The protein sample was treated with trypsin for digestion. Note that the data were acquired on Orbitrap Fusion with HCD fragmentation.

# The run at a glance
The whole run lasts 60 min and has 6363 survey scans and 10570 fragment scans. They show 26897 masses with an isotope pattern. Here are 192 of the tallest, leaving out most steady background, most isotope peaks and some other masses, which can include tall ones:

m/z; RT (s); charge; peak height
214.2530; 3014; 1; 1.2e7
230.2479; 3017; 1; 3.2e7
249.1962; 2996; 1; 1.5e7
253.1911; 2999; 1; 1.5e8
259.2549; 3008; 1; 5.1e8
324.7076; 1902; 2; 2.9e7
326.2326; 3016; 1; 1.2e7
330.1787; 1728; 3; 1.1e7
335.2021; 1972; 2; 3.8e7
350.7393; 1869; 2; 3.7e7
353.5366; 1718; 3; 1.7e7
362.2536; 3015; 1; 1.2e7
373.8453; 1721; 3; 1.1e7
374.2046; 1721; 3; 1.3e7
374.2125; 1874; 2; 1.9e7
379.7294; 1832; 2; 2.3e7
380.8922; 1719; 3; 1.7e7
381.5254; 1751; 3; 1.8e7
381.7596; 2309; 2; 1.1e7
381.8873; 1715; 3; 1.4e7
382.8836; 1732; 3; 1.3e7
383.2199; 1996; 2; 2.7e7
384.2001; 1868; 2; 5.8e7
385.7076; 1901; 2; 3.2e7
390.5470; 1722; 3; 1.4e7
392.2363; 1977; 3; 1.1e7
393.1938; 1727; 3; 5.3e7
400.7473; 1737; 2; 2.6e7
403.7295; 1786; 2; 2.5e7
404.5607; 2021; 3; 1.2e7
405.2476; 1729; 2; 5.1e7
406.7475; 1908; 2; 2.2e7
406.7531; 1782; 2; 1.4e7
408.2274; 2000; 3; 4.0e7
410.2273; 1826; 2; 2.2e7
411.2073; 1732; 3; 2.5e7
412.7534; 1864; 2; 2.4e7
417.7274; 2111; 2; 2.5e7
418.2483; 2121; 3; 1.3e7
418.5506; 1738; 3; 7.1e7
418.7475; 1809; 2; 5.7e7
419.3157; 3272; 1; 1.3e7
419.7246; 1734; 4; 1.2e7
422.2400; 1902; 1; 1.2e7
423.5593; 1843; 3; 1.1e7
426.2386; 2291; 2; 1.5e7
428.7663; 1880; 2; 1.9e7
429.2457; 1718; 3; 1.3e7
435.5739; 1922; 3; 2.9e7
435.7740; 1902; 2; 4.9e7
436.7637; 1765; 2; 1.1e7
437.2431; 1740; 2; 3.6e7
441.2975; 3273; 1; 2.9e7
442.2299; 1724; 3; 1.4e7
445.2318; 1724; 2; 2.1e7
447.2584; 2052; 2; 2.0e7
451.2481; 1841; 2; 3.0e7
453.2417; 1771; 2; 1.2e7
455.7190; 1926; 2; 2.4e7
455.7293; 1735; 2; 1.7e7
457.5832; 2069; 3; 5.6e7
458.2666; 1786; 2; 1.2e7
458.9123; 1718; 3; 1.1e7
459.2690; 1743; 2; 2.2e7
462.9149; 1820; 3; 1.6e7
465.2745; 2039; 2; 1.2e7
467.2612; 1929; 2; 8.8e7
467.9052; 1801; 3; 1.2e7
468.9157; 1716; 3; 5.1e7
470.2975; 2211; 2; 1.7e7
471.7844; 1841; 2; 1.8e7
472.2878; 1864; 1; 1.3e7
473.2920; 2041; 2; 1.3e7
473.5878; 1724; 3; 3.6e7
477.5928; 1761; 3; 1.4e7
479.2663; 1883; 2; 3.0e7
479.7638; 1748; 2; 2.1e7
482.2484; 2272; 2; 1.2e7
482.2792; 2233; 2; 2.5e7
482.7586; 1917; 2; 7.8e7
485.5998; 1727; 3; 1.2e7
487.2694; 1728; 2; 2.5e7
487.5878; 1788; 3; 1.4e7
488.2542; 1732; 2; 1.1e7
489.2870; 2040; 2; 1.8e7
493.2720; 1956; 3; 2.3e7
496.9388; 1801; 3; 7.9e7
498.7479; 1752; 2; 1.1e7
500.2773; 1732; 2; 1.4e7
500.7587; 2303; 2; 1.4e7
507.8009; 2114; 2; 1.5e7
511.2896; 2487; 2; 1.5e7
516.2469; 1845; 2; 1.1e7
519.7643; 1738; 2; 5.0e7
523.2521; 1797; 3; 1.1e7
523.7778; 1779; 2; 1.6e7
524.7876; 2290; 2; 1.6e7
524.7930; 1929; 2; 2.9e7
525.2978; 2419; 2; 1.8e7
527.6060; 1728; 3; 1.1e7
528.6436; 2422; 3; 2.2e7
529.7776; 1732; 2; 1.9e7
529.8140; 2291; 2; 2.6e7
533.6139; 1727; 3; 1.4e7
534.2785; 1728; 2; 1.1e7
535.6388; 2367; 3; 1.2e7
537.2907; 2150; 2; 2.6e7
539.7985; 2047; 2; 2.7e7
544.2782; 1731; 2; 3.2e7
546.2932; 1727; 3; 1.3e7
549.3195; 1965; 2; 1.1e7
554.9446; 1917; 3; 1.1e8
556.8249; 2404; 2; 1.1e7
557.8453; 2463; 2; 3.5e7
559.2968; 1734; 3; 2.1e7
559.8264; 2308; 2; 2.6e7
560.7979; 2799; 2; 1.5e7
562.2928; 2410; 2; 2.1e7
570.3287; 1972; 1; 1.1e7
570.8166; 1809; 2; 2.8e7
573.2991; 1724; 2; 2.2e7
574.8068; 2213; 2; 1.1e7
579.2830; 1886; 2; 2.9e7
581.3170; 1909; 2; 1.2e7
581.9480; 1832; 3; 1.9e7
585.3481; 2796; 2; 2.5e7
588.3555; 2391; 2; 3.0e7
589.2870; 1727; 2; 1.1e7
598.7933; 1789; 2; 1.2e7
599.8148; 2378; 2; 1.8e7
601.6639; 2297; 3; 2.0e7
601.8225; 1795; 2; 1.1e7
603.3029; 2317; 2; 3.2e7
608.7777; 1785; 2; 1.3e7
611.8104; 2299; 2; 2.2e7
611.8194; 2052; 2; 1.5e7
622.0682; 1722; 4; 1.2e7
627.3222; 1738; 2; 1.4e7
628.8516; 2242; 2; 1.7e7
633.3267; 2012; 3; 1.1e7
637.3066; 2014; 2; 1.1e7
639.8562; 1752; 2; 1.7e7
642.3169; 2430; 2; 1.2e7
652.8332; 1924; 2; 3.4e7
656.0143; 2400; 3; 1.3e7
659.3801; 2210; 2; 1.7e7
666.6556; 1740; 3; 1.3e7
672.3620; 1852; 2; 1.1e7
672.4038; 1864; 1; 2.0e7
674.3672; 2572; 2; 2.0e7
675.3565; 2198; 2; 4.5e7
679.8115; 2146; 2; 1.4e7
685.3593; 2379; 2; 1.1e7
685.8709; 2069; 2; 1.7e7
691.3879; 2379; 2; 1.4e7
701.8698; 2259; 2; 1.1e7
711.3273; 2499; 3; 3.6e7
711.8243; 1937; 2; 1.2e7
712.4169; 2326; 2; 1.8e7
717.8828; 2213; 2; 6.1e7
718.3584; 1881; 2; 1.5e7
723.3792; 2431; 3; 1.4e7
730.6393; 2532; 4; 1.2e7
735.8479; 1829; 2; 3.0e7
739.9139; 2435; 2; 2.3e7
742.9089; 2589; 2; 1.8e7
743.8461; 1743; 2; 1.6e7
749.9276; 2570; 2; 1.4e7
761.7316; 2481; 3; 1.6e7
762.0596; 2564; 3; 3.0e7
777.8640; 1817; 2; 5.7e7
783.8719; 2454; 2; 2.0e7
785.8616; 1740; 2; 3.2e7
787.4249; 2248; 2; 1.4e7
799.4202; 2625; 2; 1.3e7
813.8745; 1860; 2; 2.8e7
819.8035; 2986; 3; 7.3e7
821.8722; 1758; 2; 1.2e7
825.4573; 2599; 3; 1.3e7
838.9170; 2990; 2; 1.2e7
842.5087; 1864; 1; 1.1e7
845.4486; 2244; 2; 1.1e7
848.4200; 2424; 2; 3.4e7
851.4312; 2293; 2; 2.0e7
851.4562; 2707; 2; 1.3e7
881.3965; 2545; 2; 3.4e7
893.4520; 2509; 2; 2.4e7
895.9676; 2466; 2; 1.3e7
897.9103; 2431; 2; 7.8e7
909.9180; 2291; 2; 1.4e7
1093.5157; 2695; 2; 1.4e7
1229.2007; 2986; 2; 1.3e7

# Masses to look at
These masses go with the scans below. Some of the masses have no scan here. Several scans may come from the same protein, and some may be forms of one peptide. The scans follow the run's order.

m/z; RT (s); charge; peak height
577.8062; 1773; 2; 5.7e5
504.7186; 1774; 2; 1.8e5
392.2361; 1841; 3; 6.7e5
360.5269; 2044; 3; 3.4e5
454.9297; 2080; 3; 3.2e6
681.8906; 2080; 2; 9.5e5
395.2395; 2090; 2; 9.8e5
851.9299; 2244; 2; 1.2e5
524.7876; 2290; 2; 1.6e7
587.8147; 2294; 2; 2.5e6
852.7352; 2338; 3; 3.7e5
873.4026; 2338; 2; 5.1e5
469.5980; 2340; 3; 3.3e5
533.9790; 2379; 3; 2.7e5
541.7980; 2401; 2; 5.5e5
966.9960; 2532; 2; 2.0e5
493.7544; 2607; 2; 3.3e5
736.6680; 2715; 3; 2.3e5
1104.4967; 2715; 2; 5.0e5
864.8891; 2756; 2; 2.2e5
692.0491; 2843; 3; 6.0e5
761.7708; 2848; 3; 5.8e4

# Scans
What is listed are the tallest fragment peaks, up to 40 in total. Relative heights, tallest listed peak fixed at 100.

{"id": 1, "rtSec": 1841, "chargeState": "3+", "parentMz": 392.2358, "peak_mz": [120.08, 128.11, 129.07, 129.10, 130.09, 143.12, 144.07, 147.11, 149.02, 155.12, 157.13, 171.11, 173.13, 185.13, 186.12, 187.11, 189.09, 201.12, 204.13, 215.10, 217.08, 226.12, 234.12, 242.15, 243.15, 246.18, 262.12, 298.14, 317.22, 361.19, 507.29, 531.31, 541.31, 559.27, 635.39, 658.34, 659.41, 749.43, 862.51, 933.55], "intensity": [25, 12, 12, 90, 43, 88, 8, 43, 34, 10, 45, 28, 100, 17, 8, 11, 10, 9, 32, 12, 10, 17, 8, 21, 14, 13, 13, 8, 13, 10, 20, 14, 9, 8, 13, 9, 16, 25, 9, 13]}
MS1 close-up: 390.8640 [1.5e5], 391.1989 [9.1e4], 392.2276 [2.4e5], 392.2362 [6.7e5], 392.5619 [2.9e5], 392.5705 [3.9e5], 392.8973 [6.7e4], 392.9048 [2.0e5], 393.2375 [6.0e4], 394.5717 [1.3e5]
First choice: AGIALNKNFVK, 0.99
Interpreted peaks: 147.11 = y1 | 246.18 = y2 | 507.29 = y4 | 635.39 = y5 | 749.43 = y6 | 862.51 = y7 | 933.55 = y8 | 129.07 = b2 | 242.15 = b3 | 129.10 = y1-H2O | 130.09 = y1-NH3 | 361.19 = internal NFV | 120.08 = imm F

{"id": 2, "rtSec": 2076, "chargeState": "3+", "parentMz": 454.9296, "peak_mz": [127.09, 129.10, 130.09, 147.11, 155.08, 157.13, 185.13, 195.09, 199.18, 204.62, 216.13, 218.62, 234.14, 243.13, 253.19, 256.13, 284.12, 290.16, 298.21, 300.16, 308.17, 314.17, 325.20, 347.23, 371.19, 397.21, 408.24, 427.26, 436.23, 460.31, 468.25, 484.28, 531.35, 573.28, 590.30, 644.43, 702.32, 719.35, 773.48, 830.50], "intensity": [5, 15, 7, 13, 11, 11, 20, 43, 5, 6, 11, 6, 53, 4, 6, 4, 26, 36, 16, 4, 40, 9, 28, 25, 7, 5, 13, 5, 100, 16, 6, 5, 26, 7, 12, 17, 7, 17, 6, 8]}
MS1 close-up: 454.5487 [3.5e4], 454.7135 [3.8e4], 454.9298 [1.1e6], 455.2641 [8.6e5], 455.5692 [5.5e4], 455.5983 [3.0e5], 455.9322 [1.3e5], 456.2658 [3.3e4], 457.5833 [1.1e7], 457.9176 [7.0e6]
First choice: HGLQPGELALISK, 0.99
Interpreted peaks: 147.11 = y1 | 234.14 = y2 | 347.23 = y3 | 460.31 = y4 | 531.35 = y5 | 644.43 = y6 | 773.48 = y7 | 830.50 = y8 | 195.09 = b2 | 308.17 = b3 | 436.23 = b4 | 218.62 = b4++ | 590.30 = b6 | 719.35 = b7 | 129.10 = y1-H2O | 130.09 = y1-NH3 | 216.13 = y2-H2O | 290.16 = b3-H2O | 573.28 = b6-NH3 | 702.32 = b7-NH3 | 408.24 = a4 | 127.09 = internal PG-CO | 155.08 = internal PG | 157.13 = internal LA-CO | 185.13 = internal LA | 243.13 = internal EL | 284.12 = internal PGE | 298.21 = internal LAL | 300.16 = internal GEL | 314.17 = internal ELA | 371.19 = internal GELA | 397.21 = internal PGEL | 427.26 = internal ELAL | 468.25 = internal PGELA

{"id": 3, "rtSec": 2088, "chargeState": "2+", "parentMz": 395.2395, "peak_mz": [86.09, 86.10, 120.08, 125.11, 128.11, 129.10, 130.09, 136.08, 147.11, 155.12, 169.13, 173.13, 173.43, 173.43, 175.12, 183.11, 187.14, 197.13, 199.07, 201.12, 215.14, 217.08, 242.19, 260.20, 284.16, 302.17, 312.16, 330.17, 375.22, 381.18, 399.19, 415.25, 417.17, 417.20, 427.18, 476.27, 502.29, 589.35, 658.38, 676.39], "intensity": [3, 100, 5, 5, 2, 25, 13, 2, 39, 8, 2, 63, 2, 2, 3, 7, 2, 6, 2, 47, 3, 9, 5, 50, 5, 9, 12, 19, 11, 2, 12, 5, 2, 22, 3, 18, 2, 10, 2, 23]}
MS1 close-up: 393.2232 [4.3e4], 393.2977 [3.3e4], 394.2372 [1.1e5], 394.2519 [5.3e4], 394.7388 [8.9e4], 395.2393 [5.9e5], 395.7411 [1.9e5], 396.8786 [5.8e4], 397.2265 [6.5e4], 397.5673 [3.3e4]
First choice: LSLTDIK, 0.98
Interpreted peaks: 147.11 = y1 | 260.20 = y2 | 375.22 = y3 | 476.27 = y4 | 589.35 = y5 | 676.39 = y6 | 201.12 = b2 | 415.25 = b4 | 129.10 = y1-H2O | 130.09 = y1-NH3 | 242.19 = y2-H2O | 658.38 = y6-H2O | 183.11 = b2-H2O | 173.13 = a2 | 187.14 = internal LT-CO | 197.13 = internal LT-H2O | 199.07 = internal TD-H2O | 215.14 = internal LT | 217.08 = internal TD | 284.16 = internal SLT-H2O | 302.17 = internal SLT | 312.16 = internal LTD-H2O | 330.17 = internal LTD | 417.20 = internal SLTD | 86.10 = imm L/I

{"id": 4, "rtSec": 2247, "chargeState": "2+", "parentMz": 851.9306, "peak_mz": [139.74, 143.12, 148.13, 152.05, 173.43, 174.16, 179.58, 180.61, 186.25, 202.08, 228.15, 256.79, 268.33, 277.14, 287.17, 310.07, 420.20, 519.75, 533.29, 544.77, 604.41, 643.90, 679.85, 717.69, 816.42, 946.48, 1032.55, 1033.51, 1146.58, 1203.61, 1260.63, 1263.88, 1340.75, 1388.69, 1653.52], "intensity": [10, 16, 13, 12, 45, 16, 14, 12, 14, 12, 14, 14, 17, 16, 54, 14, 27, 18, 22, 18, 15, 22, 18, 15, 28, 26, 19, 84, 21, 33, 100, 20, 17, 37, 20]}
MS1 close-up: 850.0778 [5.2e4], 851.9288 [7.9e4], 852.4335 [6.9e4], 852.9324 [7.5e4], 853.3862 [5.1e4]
First choice: SGGIQGGISNGEIINMR, 0.99
Interpreted peaks: 420.20 = y3 | 533.29 = y4 | 946.48 = y8 | 1033.51 = y9 | 1146.58 = y10 | 1203.61 = y11 | 1260.63 = y12 | 1388.69 = y13

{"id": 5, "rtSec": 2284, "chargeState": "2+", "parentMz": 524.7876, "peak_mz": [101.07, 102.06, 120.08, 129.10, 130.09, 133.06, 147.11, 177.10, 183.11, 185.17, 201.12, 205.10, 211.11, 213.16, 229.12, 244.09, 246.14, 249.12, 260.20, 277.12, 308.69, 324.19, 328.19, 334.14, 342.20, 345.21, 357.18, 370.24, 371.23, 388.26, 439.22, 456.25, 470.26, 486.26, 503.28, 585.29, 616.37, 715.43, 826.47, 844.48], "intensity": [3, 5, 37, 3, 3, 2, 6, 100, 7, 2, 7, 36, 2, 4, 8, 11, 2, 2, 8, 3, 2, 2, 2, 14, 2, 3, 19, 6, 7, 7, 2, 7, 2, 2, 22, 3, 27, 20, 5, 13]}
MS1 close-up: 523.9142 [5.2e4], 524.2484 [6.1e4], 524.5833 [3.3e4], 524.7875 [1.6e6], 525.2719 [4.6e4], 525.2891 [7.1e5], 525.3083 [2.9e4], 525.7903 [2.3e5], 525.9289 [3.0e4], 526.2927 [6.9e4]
First choice: GFEVIDQIK, 0.99
Interpreted peaks: 147.11 = y1 | 260.20 = y2 | 388.26 = y3 | 503.28 = y4 | 616.37 = y5 | 308.69 = y5++ | 715.43 = y6 | 844.48 = y7 | 205.10 = b2 | 334.14 = b3 | 129.10 = y1-H2O | 130.09 = y1-NH3 | 370.24 = y3-H2O | 371.23 = y3-NH3 | 486.26 = y4-NH3 | 826.47 = y7-H2O | 177.10 = a2 | 185.17 = internal VI-CO | 201.12 = internal EV-CO | 211.11 = internal EV-H2O | 213.16 = internal VI | 229.12 = internal EV | 244.09 = internal DQ | 249.12 = internal FE-CO | 277.12 = internal FE | 324.19 = internal EVI-H2O | 328.19 = internal VID | 342.20 = internal EVI | 357.18 = internal IDQ | 456.25 = internal VIDQ | 470.26 = internal IDQI | 101.07 = imm Q | 102.06 = imm E | 120.08 = imm F

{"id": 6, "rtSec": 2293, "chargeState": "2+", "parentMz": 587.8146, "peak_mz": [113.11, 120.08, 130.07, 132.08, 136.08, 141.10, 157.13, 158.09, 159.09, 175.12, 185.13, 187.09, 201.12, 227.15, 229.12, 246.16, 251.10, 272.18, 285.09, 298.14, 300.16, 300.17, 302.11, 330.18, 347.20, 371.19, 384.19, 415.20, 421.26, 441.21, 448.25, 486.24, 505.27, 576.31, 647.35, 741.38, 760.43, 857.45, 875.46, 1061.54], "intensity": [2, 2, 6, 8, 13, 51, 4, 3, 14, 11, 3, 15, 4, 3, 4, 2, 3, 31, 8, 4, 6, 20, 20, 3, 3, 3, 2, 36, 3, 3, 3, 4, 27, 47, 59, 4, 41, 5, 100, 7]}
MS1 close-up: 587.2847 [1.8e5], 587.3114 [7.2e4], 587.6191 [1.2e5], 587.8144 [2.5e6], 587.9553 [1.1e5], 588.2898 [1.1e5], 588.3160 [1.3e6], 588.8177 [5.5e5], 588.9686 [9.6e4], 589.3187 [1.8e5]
First choice: LWDLAAGTTAR, 0.99
Interpreted peaks: 175.12 = y1 | 246.16 = y2 | 347.20 = y3 | 448.25 = y4 | 505.27 = y5 | 576.31 = y6 | 647.35 = y7 | 760.43 = y8 | 875.46 = y9 | 1061.54 = y10 | 300.17 = b2 | 415.20 = b3 | 158.09 = y1-NH3 | 330.18 = y3-NH3 | 857.45 = y9-H2O | 272.18 = a2 | 157.13 = internal LA-CO | 185.13 = internal LA | 201.12 = internal DL-CO | 229.12 = internal DL | 300.16 = internal DLA | 302.11 = internal WD | 371.19 = internal DLAA | 486.24 = internal WDLA | 159.09 = imm W

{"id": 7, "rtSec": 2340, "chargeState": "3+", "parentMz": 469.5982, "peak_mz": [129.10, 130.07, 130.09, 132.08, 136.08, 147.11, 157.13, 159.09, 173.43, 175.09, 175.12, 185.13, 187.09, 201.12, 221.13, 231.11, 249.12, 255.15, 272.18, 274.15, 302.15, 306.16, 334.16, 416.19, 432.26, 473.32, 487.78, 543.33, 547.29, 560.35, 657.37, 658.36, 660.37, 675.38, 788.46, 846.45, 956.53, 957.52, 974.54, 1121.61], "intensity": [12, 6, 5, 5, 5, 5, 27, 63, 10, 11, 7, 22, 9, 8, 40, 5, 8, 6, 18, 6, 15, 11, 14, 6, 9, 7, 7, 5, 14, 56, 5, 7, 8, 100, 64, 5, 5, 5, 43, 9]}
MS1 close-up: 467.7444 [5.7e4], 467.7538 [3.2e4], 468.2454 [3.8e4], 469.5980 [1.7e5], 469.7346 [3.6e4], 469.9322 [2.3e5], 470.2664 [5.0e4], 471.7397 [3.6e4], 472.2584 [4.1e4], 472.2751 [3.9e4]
First choice: IATFWIDSGRLK, 0.99
Interpreted peaks: 147.11 = y1 | 473.32 = y4 | 560.35 = y5 | 675.38 = y6 | 788.46 = y7 | 974.54 = y8 | 487.78 = y8++ | 1121.61 = y9 | 185.13 = b2 | 129.10 = y1-H2O | 130.09 = y1-NH3 | 543.33 = y5-NH3 | 657.37 = y6-H2O | 658.36 = y6-NH3 | 956.53 = y8-H2O | 957.52 = y8-NH3 | 157.13 = a2 | 221.13 = internal TF-CO | 231.11 = internal TF-H2O | 249.12 = internal TF | 306.16 = internal FW-CO | 334.16 = internal FW | 416.19 = internal DSGR | 159.09 = imm W

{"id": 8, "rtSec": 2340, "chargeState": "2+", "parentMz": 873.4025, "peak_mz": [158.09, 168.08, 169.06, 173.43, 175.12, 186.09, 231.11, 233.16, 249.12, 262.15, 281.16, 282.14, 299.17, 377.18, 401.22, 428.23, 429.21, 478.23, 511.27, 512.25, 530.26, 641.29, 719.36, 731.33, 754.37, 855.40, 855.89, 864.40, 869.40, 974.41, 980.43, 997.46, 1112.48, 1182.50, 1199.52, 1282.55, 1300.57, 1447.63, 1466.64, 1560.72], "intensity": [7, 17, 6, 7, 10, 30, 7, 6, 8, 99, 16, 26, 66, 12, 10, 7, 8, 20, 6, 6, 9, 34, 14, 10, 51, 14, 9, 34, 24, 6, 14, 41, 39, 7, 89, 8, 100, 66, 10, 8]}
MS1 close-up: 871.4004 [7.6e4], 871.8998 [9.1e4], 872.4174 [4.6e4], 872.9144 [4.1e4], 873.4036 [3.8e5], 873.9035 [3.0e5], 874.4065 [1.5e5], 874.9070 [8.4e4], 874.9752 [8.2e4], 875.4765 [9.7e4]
First choice: QGLFTSDQDLYTDSR, 0.99
Interpreted peaks: 175.12 = y1 | 262.15 = y2 | 377.18 = y3 | 478.23 = y4 | 641.29 = y5 | 754.37 = y6 | 869.40 = y7 | 997.46 = y8 | 1112.48 = y9 | 1199.52 = y10 | 1300.57 = y11 | 1447.63 = y12 | 1560.72 = y13 | 186.09 = b2 | 299.17 = b3 | 980.43 = y8-NH3 | 1182.50 = y10-NH3 | 1282.55 = y11-H2O | 168.08 = b2-H2O | 169.06 = b2-NH3 | 281.16 = b3-H2O | 282.14 = b3-NH3 | 428.23 = b4-H2O | 429.21 = b4-NH3 | 530.26 = b5-NH3 | 731.33 = b7-H2O | 974.41 = b9-H2O | 1466.64 = b13-H2O | 158.09 = a2 | 864.40 = p-H2O++ | 231.11 = internal FT-H2O | 249.12 = internal FT

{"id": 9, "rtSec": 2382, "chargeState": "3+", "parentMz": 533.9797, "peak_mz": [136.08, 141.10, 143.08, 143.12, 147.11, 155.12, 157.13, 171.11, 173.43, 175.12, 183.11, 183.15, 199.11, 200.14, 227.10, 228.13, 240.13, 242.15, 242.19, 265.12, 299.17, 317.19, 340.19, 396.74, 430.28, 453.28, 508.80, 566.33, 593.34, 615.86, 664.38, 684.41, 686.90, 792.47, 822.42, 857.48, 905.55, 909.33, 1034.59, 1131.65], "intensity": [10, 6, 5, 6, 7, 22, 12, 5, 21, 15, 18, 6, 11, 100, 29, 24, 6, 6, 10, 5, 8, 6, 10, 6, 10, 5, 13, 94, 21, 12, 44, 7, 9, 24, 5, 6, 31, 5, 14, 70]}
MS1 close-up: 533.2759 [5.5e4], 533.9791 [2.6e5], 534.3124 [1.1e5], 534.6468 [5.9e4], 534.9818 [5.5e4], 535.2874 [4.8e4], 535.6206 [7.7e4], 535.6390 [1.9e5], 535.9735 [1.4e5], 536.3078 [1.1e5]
First choice: NIAAVPELKAYLAAR, 0.75; something else, 0.25
Interpreted peaks: 175.12 = y1 | 317.19 = y3 | 430.28 = y4 | 593.34 = y5 | 664.38 = y6 | 792.47 = y7 | 396.74 = y7++ | 905.55 = y8 | 453.28 = y8++ | 1034.59 = y9 | 1131.65 = y10 | 615.86 = y11++ | 686.90 = y13++ | 228.13 = b2 | 299.17 = b3 | 566.33 = b6 | 508.80 = y9-H2O++ | 200.14 = a2 | 143.08 = internal AA | 143.12 = internal AV-CO | 171.11 = internal AV | 199.11 = internal PE-CO | 227.10 = internal PE | 242.15 = internal AAV | 242.19 = internal LK | 340.19 = internal PEL | 136.08 = imm Y

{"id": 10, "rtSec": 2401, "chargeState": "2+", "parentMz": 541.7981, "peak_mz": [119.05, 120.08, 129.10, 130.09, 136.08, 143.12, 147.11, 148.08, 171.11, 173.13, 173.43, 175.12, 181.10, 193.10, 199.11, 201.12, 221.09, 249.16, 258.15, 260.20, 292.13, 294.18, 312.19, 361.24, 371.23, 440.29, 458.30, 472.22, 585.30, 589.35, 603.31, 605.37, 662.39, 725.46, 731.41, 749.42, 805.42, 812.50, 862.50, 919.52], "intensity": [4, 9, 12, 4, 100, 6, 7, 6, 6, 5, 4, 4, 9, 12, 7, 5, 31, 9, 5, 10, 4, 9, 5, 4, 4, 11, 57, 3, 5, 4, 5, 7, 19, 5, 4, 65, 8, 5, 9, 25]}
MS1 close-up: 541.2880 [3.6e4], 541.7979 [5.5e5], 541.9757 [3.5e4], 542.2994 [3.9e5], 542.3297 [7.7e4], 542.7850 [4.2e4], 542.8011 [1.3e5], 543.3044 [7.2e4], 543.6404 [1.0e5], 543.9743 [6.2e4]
First choice: YGISGFPTLK, 0.99
Interpreted peaks: 147.11 = y1 | 260.20 = y2 | 361.24 = y3 | 458.30 = y4 | 605.37 = y5 | 662.39 = y6 | 749.42 = y7 | 862.50 = y8 | 919.52 = y9 | 221.09 = b2 | 129.10 = y1-H2O | 130.09 = y1-NH3 | 440.29 = y4-H2O | 294.18 = y5-H2O++ | 731.41 = y7-H2O | 193.10 = a2 | 143.12 = internal GI-CO | 171.11 = internal GI | 173.13 = internal IS-CO | 181.10 = internal PT-H2O | 199.11 = internal PT | 201.12 = internal IS | 258.15 = internal GIS | 292.13 = internal SGF | 312.19 = internal PTL | 120.08 = imm F | 136.08 = imm Y

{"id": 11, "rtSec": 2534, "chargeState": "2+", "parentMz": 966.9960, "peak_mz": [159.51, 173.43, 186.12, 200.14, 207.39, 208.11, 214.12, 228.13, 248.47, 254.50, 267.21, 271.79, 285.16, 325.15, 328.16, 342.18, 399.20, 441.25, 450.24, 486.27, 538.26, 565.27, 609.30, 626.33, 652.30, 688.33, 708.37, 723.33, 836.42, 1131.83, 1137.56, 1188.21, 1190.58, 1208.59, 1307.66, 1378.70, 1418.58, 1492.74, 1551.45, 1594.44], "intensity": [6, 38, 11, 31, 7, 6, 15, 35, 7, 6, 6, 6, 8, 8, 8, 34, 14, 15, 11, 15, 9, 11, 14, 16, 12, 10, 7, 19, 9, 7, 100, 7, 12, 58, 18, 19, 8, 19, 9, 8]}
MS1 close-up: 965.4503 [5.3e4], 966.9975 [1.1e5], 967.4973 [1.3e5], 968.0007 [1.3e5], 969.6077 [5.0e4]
First choice: NINVNAVAPGFIASDMTAK, 0.99
Interpreted peaks: 450.24 = y4 | 565.27 = y5 | 652.30 = y6 | 723.33 = y7 | 836.42 = y8 | 1137.56 = y11 | 1208.59 = y12 | 1307.66 = y13 | 1378.70 = y14 | 1492.74 = y15 | 228.13 = b2 | 342.18 = b3 | 441.25 = b4 | 626.33 = b6 | 1190.58 = y12-H2O | 325.15 = b3-NH3 | 538.26 = b5-NH3 | 609.30 = b6-NH3 | 708.37 = b7-NH3 | 200.14 = a2 | 186.12 = internal NV-CO | 214.12 = internal NV | 285.16 = internal VNA | 328.16 = internal NVN | 399.20 = internal NVNA | 486.27 = internal PGFIA

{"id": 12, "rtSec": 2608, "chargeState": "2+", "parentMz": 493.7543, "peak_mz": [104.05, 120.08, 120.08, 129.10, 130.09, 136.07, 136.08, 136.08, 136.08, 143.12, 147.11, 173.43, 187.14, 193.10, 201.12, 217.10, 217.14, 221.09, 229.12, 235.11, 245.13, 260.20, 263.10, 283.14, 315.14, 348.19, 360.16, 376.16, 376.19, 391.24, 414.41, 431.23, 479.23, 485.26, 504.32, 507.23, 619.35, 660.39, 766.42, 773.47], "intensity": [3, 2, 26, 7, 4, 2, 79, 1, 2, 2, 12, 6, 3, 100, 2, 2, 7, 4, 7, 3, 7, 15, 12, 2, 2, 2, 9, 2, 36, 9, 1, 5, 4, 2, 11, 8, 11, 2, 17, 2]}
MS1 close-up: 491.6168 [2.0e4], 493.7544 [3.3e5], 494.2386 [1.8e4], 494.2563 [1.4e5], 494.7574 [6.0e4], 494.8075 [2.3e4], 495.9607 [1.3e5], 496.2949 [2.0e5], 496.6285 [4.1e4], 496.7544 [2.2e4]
First choice: GYFDLMIK, 0.99
Interpreted peaks: 147.11 = y1 | 260.20 = y2 | 391.24 = y3 | 504.32 = y4 | 619.35 = y5 | 766.42 = y6 | 221.09 = b2 | 129.10 = y1-H2O | 130.09 = y1-NH3 | 193.10 = a2 | 201.12 = internal DL-CO | 217.14 = internal LM-CO | 229.12 = internal DL | 235.11 = internal FD-CO | 245.13 = internal LM | 263.10 = internal FD | 360.16 = internal DLM | 376.19 = internal FDL | 507.23 = internal FDLM | 104.05 = imm M | 120.08 = imm F | 136.08 = imm Y

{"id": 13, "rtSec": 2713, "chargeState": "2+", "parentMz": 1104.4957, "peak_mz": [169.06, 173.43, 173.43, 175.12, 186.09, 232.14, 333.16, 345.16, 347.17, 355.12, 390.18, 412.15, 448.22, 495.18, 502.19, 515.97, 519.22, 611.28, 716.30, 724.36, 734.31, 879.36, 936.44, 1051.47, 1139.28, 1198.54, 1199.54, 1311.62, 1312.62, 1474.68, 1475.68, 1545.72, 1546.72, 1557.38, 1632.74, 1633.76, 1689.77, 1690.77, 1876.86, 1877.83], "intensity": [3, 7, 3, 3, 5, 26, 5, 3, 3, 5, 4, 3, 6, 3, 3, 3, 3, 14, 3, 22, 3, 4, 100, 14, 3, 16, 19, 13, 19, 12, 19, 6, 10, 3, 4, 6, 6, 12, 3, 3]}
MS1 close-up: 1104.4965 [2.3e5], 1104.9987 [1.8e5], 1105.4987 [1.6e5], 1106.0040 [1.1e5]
First choice: FGQGEGSAYLFDPDIYTDGR, 0.99
Interpreted peaks: 175.12 = y1 | 232.14 = y2 | 347.17 = y3 | 448.22 = y4 | 611.28 = y5 | 724.36 = y6 | 936.44 = y8 | 1051.47 = y9 | 1198.54 = y10 | 1311.62 = y11 | 1474.68 = y12 | 1545.72 = y13 | 1632.74 = y14 | 1689.77 = y15 | 333.16 = b3 | 390.18 = b4 | 519.22 = b5 | 734.31 = b8 | 502.19 = b5-NH3 | 716.30 = b8-H2O | 879.36 = b9-H2O | 186.09 = internal GQ | 1199.54 = y10 13C | 1312.62 = y11 13C | 1475.68 = y12 13C | 1546.72 = y13 13C | 1633.76 = y14 13C | 1690.77 = y15 13C

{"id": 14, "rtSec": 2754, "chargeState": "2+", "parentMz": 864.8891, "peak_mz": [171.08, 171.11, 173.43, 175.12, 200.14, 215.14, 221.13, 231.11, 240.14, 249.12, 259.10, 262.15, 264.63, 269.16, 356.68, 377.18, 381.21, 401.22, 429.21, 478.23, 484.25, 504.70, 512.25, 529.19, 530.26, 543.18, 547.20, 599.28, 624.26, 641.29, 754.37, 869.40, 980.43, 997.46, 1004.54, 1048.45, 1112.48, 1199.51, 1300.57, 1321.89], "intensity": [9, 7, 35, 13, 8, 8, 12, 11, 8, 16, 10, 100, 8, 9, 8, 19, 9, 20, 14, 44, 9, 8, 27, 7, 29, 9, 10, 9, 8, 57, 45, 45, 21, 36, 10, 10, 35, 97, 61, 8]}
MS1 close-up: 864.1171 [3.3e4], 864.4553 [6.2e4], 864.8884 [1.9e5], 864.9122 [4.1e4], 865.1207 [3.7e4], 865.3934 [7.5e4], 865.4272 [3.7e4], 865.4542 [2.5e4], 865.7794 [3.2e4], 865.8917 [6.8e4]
Against scan 8, this peptide measures about 17.03 Da lighter. The peaks in common include scan 8's y4, y5, y6, y7, y8, y9, y10 and y11.
First choice: [-17.0265]-QGLFTSDQDLYTDSR, 0.99
Interpreted peaks: 175.12 = y1 | 262.15 = y2 | 377.18 = y3 | 478.23 = y4 | 641.29 = y5 | 754.37 = y6 | 869.40 = y7 | 997.46 = y8 | 1112.48 = y9 | 1199.51 = y10 | 1300.57 = y11 | 429.21 = b4 | 530.26 = b5 | 624.26 = y5-NH3 | 980.43 = y8-NH3 | 512.25 = b5-H2O | 599.28 = b6-H2O | 401.22 = a4 | 171.11 = internal GL | 221.13 = internal FT-CO | 231.11 = internal FT-H2O | 249.12 = internal FT

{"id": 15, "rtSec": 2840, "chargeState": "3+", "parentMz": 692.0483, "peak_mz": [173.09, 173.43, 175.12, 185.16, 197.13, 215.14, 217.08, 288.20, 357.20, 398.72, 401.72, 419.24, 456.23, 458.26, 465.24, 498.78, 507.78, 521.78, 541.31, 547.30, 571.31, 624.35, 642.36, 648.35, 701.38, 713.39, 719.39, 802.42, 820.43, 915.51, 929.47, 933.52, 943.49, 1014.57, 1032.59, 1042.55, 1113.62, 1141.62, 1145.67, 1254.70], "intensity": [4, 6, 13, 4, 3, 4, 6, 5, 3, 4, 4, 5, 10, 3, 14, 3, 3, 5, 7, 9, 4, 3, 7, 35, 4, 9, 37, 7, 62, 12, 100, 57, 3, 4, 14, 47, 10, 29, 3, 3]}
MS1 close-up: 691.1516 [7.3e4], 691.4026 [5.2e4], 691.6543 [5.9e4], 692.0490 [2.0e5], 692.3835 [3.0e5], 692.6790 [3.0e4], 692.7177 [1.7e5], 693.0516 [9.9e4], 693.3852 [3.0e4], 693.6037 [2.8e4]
First choice: LRDGVTATDLVLTATQMLR, 0.99
Interpreted peaks: 175.12 = y1 | 288.20 = y2 | 419.24 = y3 | 547.30 = y4 | 648.35 = y5 | 719.39 = y6 | 820.43 = y7 | 933.52 = y8 | 1032.59 = y9 | 1145.67 = y10 | 541.31 = b5 | 642.36 = b6 | 713.39 = b7 | 357.20 = b7++ | 929.47 = b9 | 465.24 = b9++ | 1042.55 = b10 | 521.78 = b10++ | 1141.62 = b11 | 571.31 = b11++ | 1254.70 = b12 | 701.38 = y6-H2O | 802.42 = y7-H2O | 401.72 = y7-H2O++ | 915.51 = y8-H2O | 458.26 = y8-H2O++ | 1014.57 = y9-H2O | 624.35 = b6-H2O | 398.72 = b8-H2O++ | 456.23 = b9-H2O++ | 1113.62 = a11 | 173.09 = internal TA | 197.13 = internal LT-H2O | 215.14 = internal LT | 217.08 = internal TD

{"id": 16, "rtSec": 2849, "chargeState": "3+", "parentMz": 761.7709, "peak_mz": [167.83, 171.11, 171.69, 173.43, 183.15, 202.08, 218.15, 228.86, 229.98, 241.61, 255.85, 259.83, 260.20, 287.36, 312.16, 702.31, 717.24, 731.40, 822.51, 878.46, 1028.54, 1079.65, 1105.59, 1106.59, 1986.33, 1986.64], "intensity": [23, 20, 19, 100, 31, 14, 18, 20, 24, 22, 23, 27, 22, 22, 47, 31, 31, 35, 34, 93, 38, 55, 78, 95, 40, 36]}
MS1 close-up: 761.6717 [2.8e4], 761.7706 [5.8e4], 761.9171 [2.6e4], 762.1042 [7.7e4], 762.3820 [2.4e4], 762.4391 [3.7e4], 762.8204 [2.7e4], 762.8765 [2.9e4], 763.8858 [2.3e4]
First choice: VKPDVLLGLSGVGGIFNEEVLK, 0.90
Interpreted peaks: 260.20 = y2 | 731.40 = y6 | 878.46 = y7 | 1105.59 = y10 | 822.51 = b8 | 1079.65 = b11 | 312.16 = internal PDV | 1106.59 = y10 13C

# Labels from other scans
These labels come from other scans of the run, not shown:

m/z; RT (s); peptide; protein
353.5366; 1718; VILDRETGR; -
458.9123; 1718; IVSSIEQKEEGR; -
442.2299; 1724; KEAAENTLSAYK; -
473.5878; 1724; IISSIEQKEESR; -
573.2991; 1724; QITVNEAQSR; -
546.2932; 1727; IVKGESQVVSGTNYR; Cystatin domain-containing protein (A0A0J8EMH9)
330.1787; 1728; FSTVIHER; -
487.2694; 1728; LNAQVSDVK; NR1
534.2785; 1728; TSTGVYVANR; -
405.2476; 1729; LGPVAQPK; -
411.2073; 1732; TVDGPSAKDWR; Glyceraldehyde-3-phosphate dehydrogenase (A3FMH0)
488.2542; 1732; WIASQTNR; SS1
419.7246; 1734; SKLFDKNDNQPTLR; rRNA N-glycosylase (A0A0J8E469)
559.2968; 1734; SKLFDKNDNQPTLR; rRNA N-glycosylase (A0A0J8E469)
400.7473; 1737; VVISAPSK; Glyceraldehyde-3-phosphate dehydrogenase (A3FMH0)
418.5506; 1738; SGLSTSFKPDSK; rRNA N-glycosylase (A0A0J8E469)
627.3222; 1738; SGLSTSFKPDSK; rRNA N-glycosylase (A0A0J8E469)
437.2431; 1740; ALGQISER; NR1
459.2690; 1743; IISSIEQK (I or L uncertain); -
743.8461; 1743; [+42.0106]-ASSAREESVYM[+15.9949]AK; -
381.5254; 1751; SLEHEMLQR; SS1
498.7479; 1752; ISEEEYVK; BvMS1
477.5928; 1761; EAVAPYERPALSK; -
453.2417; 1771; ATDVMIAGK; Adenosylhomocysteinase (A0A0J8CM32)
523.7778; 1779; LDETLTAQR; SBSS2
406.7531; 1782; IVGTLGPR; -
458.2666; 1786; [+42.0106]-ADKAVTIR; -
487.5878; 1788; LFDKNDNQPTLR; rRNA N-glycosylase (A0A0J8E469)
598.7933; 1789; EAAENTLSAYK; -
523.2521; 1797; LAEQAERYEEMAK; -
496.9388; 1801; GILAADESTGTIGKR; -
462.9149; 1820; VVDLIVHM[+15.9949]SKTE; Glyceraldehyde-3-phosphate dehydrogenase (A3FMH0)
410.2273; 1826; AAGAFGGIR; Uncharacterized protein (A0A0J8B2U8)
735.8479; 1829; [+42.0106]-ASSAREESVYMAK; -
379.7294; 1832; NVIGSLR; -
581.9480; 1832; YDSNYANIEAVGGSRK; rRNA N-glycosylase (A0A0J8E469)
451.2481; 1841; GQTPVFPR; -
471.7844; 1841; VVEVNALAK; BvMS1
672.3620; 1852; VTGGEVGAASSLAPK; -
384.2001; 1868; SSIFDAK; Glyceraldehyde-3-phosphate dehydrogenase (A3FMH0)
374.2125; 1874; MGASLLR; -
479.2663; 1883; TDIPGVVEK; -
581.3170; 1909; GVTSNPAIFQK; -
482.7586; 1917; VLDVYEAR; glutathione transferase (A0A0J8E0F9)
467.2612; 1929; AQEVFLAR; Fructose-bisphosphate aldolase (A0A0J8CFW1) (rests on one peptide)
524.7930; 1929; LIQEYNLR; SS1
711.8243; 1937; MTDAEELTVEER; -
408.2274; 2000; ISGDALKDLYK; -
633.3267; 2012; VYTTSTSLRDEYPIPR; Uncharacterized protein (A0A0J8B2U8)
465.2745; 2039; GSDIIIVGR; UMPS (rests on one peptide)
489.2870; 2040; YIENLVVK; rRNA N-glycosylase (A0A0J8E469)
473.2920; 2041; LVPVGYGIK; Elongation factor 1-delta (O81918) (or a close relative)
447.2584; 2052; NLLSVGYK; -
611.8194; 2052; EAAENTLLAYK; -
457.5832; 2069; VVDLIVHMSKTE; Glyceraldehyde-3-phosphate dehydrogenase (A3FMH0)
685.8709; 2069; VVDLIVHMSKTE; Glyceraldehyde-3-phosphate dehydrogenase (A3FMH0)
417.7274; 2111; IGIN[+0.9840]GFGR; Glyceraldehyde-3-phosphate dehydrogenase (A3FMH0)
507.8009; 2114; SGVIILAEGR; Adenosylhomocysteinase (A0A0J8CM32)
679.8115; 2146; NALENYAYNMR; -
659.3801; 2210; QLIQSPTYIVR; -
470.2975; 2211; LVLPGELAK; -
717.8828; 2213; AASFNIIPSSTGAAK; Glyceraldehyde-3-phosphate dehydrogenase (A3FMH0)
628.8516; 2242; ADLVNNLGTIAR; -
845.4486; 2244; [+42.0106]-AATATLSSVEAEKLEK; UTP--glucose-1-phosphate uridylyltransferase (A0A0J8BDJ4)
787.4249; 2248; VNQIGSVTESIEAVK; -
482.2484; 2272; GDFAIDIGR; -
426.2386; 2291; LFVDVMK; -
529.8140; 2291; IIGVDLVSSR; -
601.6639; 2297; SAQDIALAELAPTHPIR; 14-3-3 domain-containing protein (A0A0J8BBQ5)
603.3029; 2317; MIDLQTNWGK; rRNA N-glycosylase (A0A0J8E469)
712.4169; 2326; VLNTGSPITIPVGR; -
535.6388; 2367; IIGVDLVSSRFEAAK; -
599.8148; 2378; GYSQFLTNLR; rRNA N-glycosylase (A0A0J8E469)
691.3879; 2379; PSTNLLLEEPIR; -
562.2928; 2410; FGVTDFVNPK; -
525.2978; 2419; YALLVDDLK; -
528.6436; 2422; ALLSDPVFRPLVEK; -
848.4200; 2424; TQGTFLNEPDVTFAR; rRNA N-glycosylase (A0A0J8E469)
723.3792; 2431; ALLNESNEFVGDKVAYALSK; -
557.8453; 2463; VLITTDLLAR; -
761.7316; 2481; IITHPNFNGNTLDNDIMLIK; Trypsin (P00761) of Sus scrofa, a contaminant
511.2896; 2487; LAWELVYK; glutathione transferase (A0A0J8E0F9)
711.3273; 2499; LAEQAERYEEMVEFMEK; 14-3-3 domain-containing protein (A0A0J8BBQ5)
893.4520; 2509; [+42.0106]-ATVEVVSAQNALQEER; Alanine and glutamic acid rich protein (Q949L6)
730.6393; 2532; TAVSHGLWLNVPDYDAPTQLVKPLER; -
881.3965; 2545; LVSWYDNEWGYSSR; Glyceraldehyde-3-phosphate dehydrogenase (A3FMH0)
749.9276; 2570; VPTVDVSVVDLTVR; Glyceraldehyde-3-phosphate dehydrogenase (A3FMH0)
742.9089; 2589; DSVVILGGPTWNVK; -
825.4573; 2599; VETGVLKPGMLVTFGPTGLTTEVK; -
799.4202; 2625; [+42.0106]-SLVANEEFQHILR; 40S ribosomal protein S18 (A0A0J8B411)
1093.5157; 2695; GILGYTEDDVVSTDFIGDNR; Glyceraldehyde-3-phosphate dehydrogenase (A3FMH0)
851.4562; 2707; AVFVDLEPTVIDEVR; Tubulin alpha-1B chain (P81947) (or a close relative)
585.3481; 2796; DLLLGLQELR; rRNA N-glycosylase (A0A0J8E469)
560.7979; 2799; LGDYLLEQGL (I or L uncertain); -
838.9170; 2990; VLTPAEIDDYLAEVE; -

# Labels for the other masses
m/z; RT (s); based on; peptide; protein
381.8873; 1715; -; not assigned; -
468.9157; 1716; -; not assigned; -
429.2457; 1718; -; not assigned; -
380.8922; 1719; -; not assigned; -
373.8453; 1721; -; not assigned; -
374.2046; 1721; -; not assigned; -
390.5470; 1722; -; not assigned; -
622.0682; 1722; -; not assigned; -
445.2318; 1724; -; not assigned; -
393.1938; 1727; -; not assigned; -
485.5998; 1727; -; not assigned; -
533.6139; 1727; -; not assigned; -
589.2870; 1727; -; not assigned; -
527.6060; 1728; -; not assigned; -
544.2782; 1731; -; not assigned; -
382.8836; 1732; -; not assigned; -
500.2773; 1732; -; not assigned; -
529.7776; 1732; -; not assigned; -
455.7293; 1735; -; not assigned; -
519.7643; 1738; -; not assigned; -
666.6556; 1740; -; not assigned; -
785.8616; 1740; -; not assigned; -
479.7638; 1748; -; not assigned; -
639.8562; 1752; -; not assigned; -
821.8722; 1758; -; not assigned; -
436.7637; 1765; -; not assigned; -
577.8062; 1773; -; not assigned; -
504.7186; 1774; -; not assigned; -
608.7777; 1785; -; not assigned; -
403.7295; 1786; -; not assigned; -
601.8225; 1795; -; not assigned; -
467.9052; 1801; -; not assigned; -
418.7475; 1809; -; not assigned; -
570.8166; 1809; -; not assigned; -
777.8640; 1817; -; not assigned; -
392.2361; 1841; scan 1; AGIALNKNFVK; -
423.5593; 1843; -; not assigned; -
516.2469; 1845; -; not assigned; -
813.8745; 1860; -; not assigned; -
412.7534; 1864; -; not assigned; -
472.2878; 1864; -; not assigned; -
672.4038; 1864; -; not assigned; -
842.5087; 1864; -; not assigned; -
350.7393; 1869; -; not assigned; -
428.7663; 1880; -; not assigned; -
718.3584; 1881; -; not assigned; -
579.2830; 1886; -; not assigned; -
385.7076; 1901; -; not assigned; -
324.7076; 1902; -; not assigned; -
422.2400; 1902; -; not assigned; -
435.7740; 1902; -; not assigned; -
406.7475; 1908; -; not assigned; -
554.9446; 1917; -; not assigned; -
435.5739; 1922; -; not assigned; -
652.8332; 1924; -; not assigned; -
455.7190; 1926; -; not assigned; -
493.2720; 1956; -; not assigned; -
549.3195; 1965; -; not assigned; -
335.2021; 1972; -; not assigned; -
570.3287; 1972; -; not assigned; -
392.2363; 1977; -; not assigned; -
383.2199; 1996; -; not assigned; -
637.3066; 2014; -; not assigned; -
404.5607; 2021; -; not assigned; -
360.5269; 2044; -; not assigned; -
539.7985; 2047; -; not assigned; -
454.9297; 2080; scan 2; HGLQPGELALISK; -
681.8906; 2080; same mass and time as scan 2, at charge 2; HGLQPGELALISK; -
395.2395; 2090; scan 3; LSLTDIK; -
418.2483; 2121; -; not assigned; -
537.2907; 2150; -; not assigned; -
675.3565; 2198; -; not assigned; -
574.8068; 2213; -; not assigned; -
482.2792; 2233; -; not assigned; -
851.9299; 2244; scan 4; SGGIQGGISNGEIINMR; -
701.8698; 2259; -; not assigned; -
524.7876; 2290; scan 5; GFEVIDQIK; -
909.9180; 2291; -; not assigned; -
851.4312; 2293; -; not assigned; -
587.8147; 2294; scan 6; LWDLAAGTTAR; -
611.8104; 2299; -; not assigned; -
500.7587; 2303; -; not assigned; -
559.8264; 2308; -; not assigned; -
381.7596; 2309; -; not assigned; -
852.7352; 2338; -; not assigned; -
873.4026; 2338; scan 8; QGLFTSDQDLYTDSR; -
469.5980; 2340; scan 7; IATFWIDSGRLK; -
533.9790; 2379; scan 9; NIAAVPELKAYLAAR (uncertain); -
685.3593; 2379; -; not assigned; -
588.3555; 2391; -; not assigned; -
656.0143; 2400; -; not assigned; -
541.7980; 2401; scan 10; YGISGFPTLK; -
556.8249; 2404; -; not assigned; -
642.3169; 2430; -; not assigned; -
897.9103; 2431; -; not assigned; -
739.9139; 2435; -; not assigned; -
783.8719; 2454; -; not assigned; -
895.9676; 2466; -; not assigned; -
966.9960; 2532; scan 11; NINVNAVAPGFIASDMTAK; -
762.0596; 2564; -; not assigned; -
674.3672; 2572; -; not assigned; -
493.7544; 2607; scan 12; GYFDLMIK; -
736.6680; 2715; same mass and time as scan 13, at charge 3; FGQGEGSAYLFDPDIYTDGR; -
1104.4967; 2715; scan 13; FGQGEGSAYLFDPDIYTDGR; -
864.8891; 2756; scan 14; [-17.0265]-QGLFTSDQDLYTDSR; -
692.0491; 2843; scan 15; LRDGVTATDLVLTATQMLR; -
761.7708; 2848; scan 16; VKPDVLLGLSGVGGIFNEEVLK; -
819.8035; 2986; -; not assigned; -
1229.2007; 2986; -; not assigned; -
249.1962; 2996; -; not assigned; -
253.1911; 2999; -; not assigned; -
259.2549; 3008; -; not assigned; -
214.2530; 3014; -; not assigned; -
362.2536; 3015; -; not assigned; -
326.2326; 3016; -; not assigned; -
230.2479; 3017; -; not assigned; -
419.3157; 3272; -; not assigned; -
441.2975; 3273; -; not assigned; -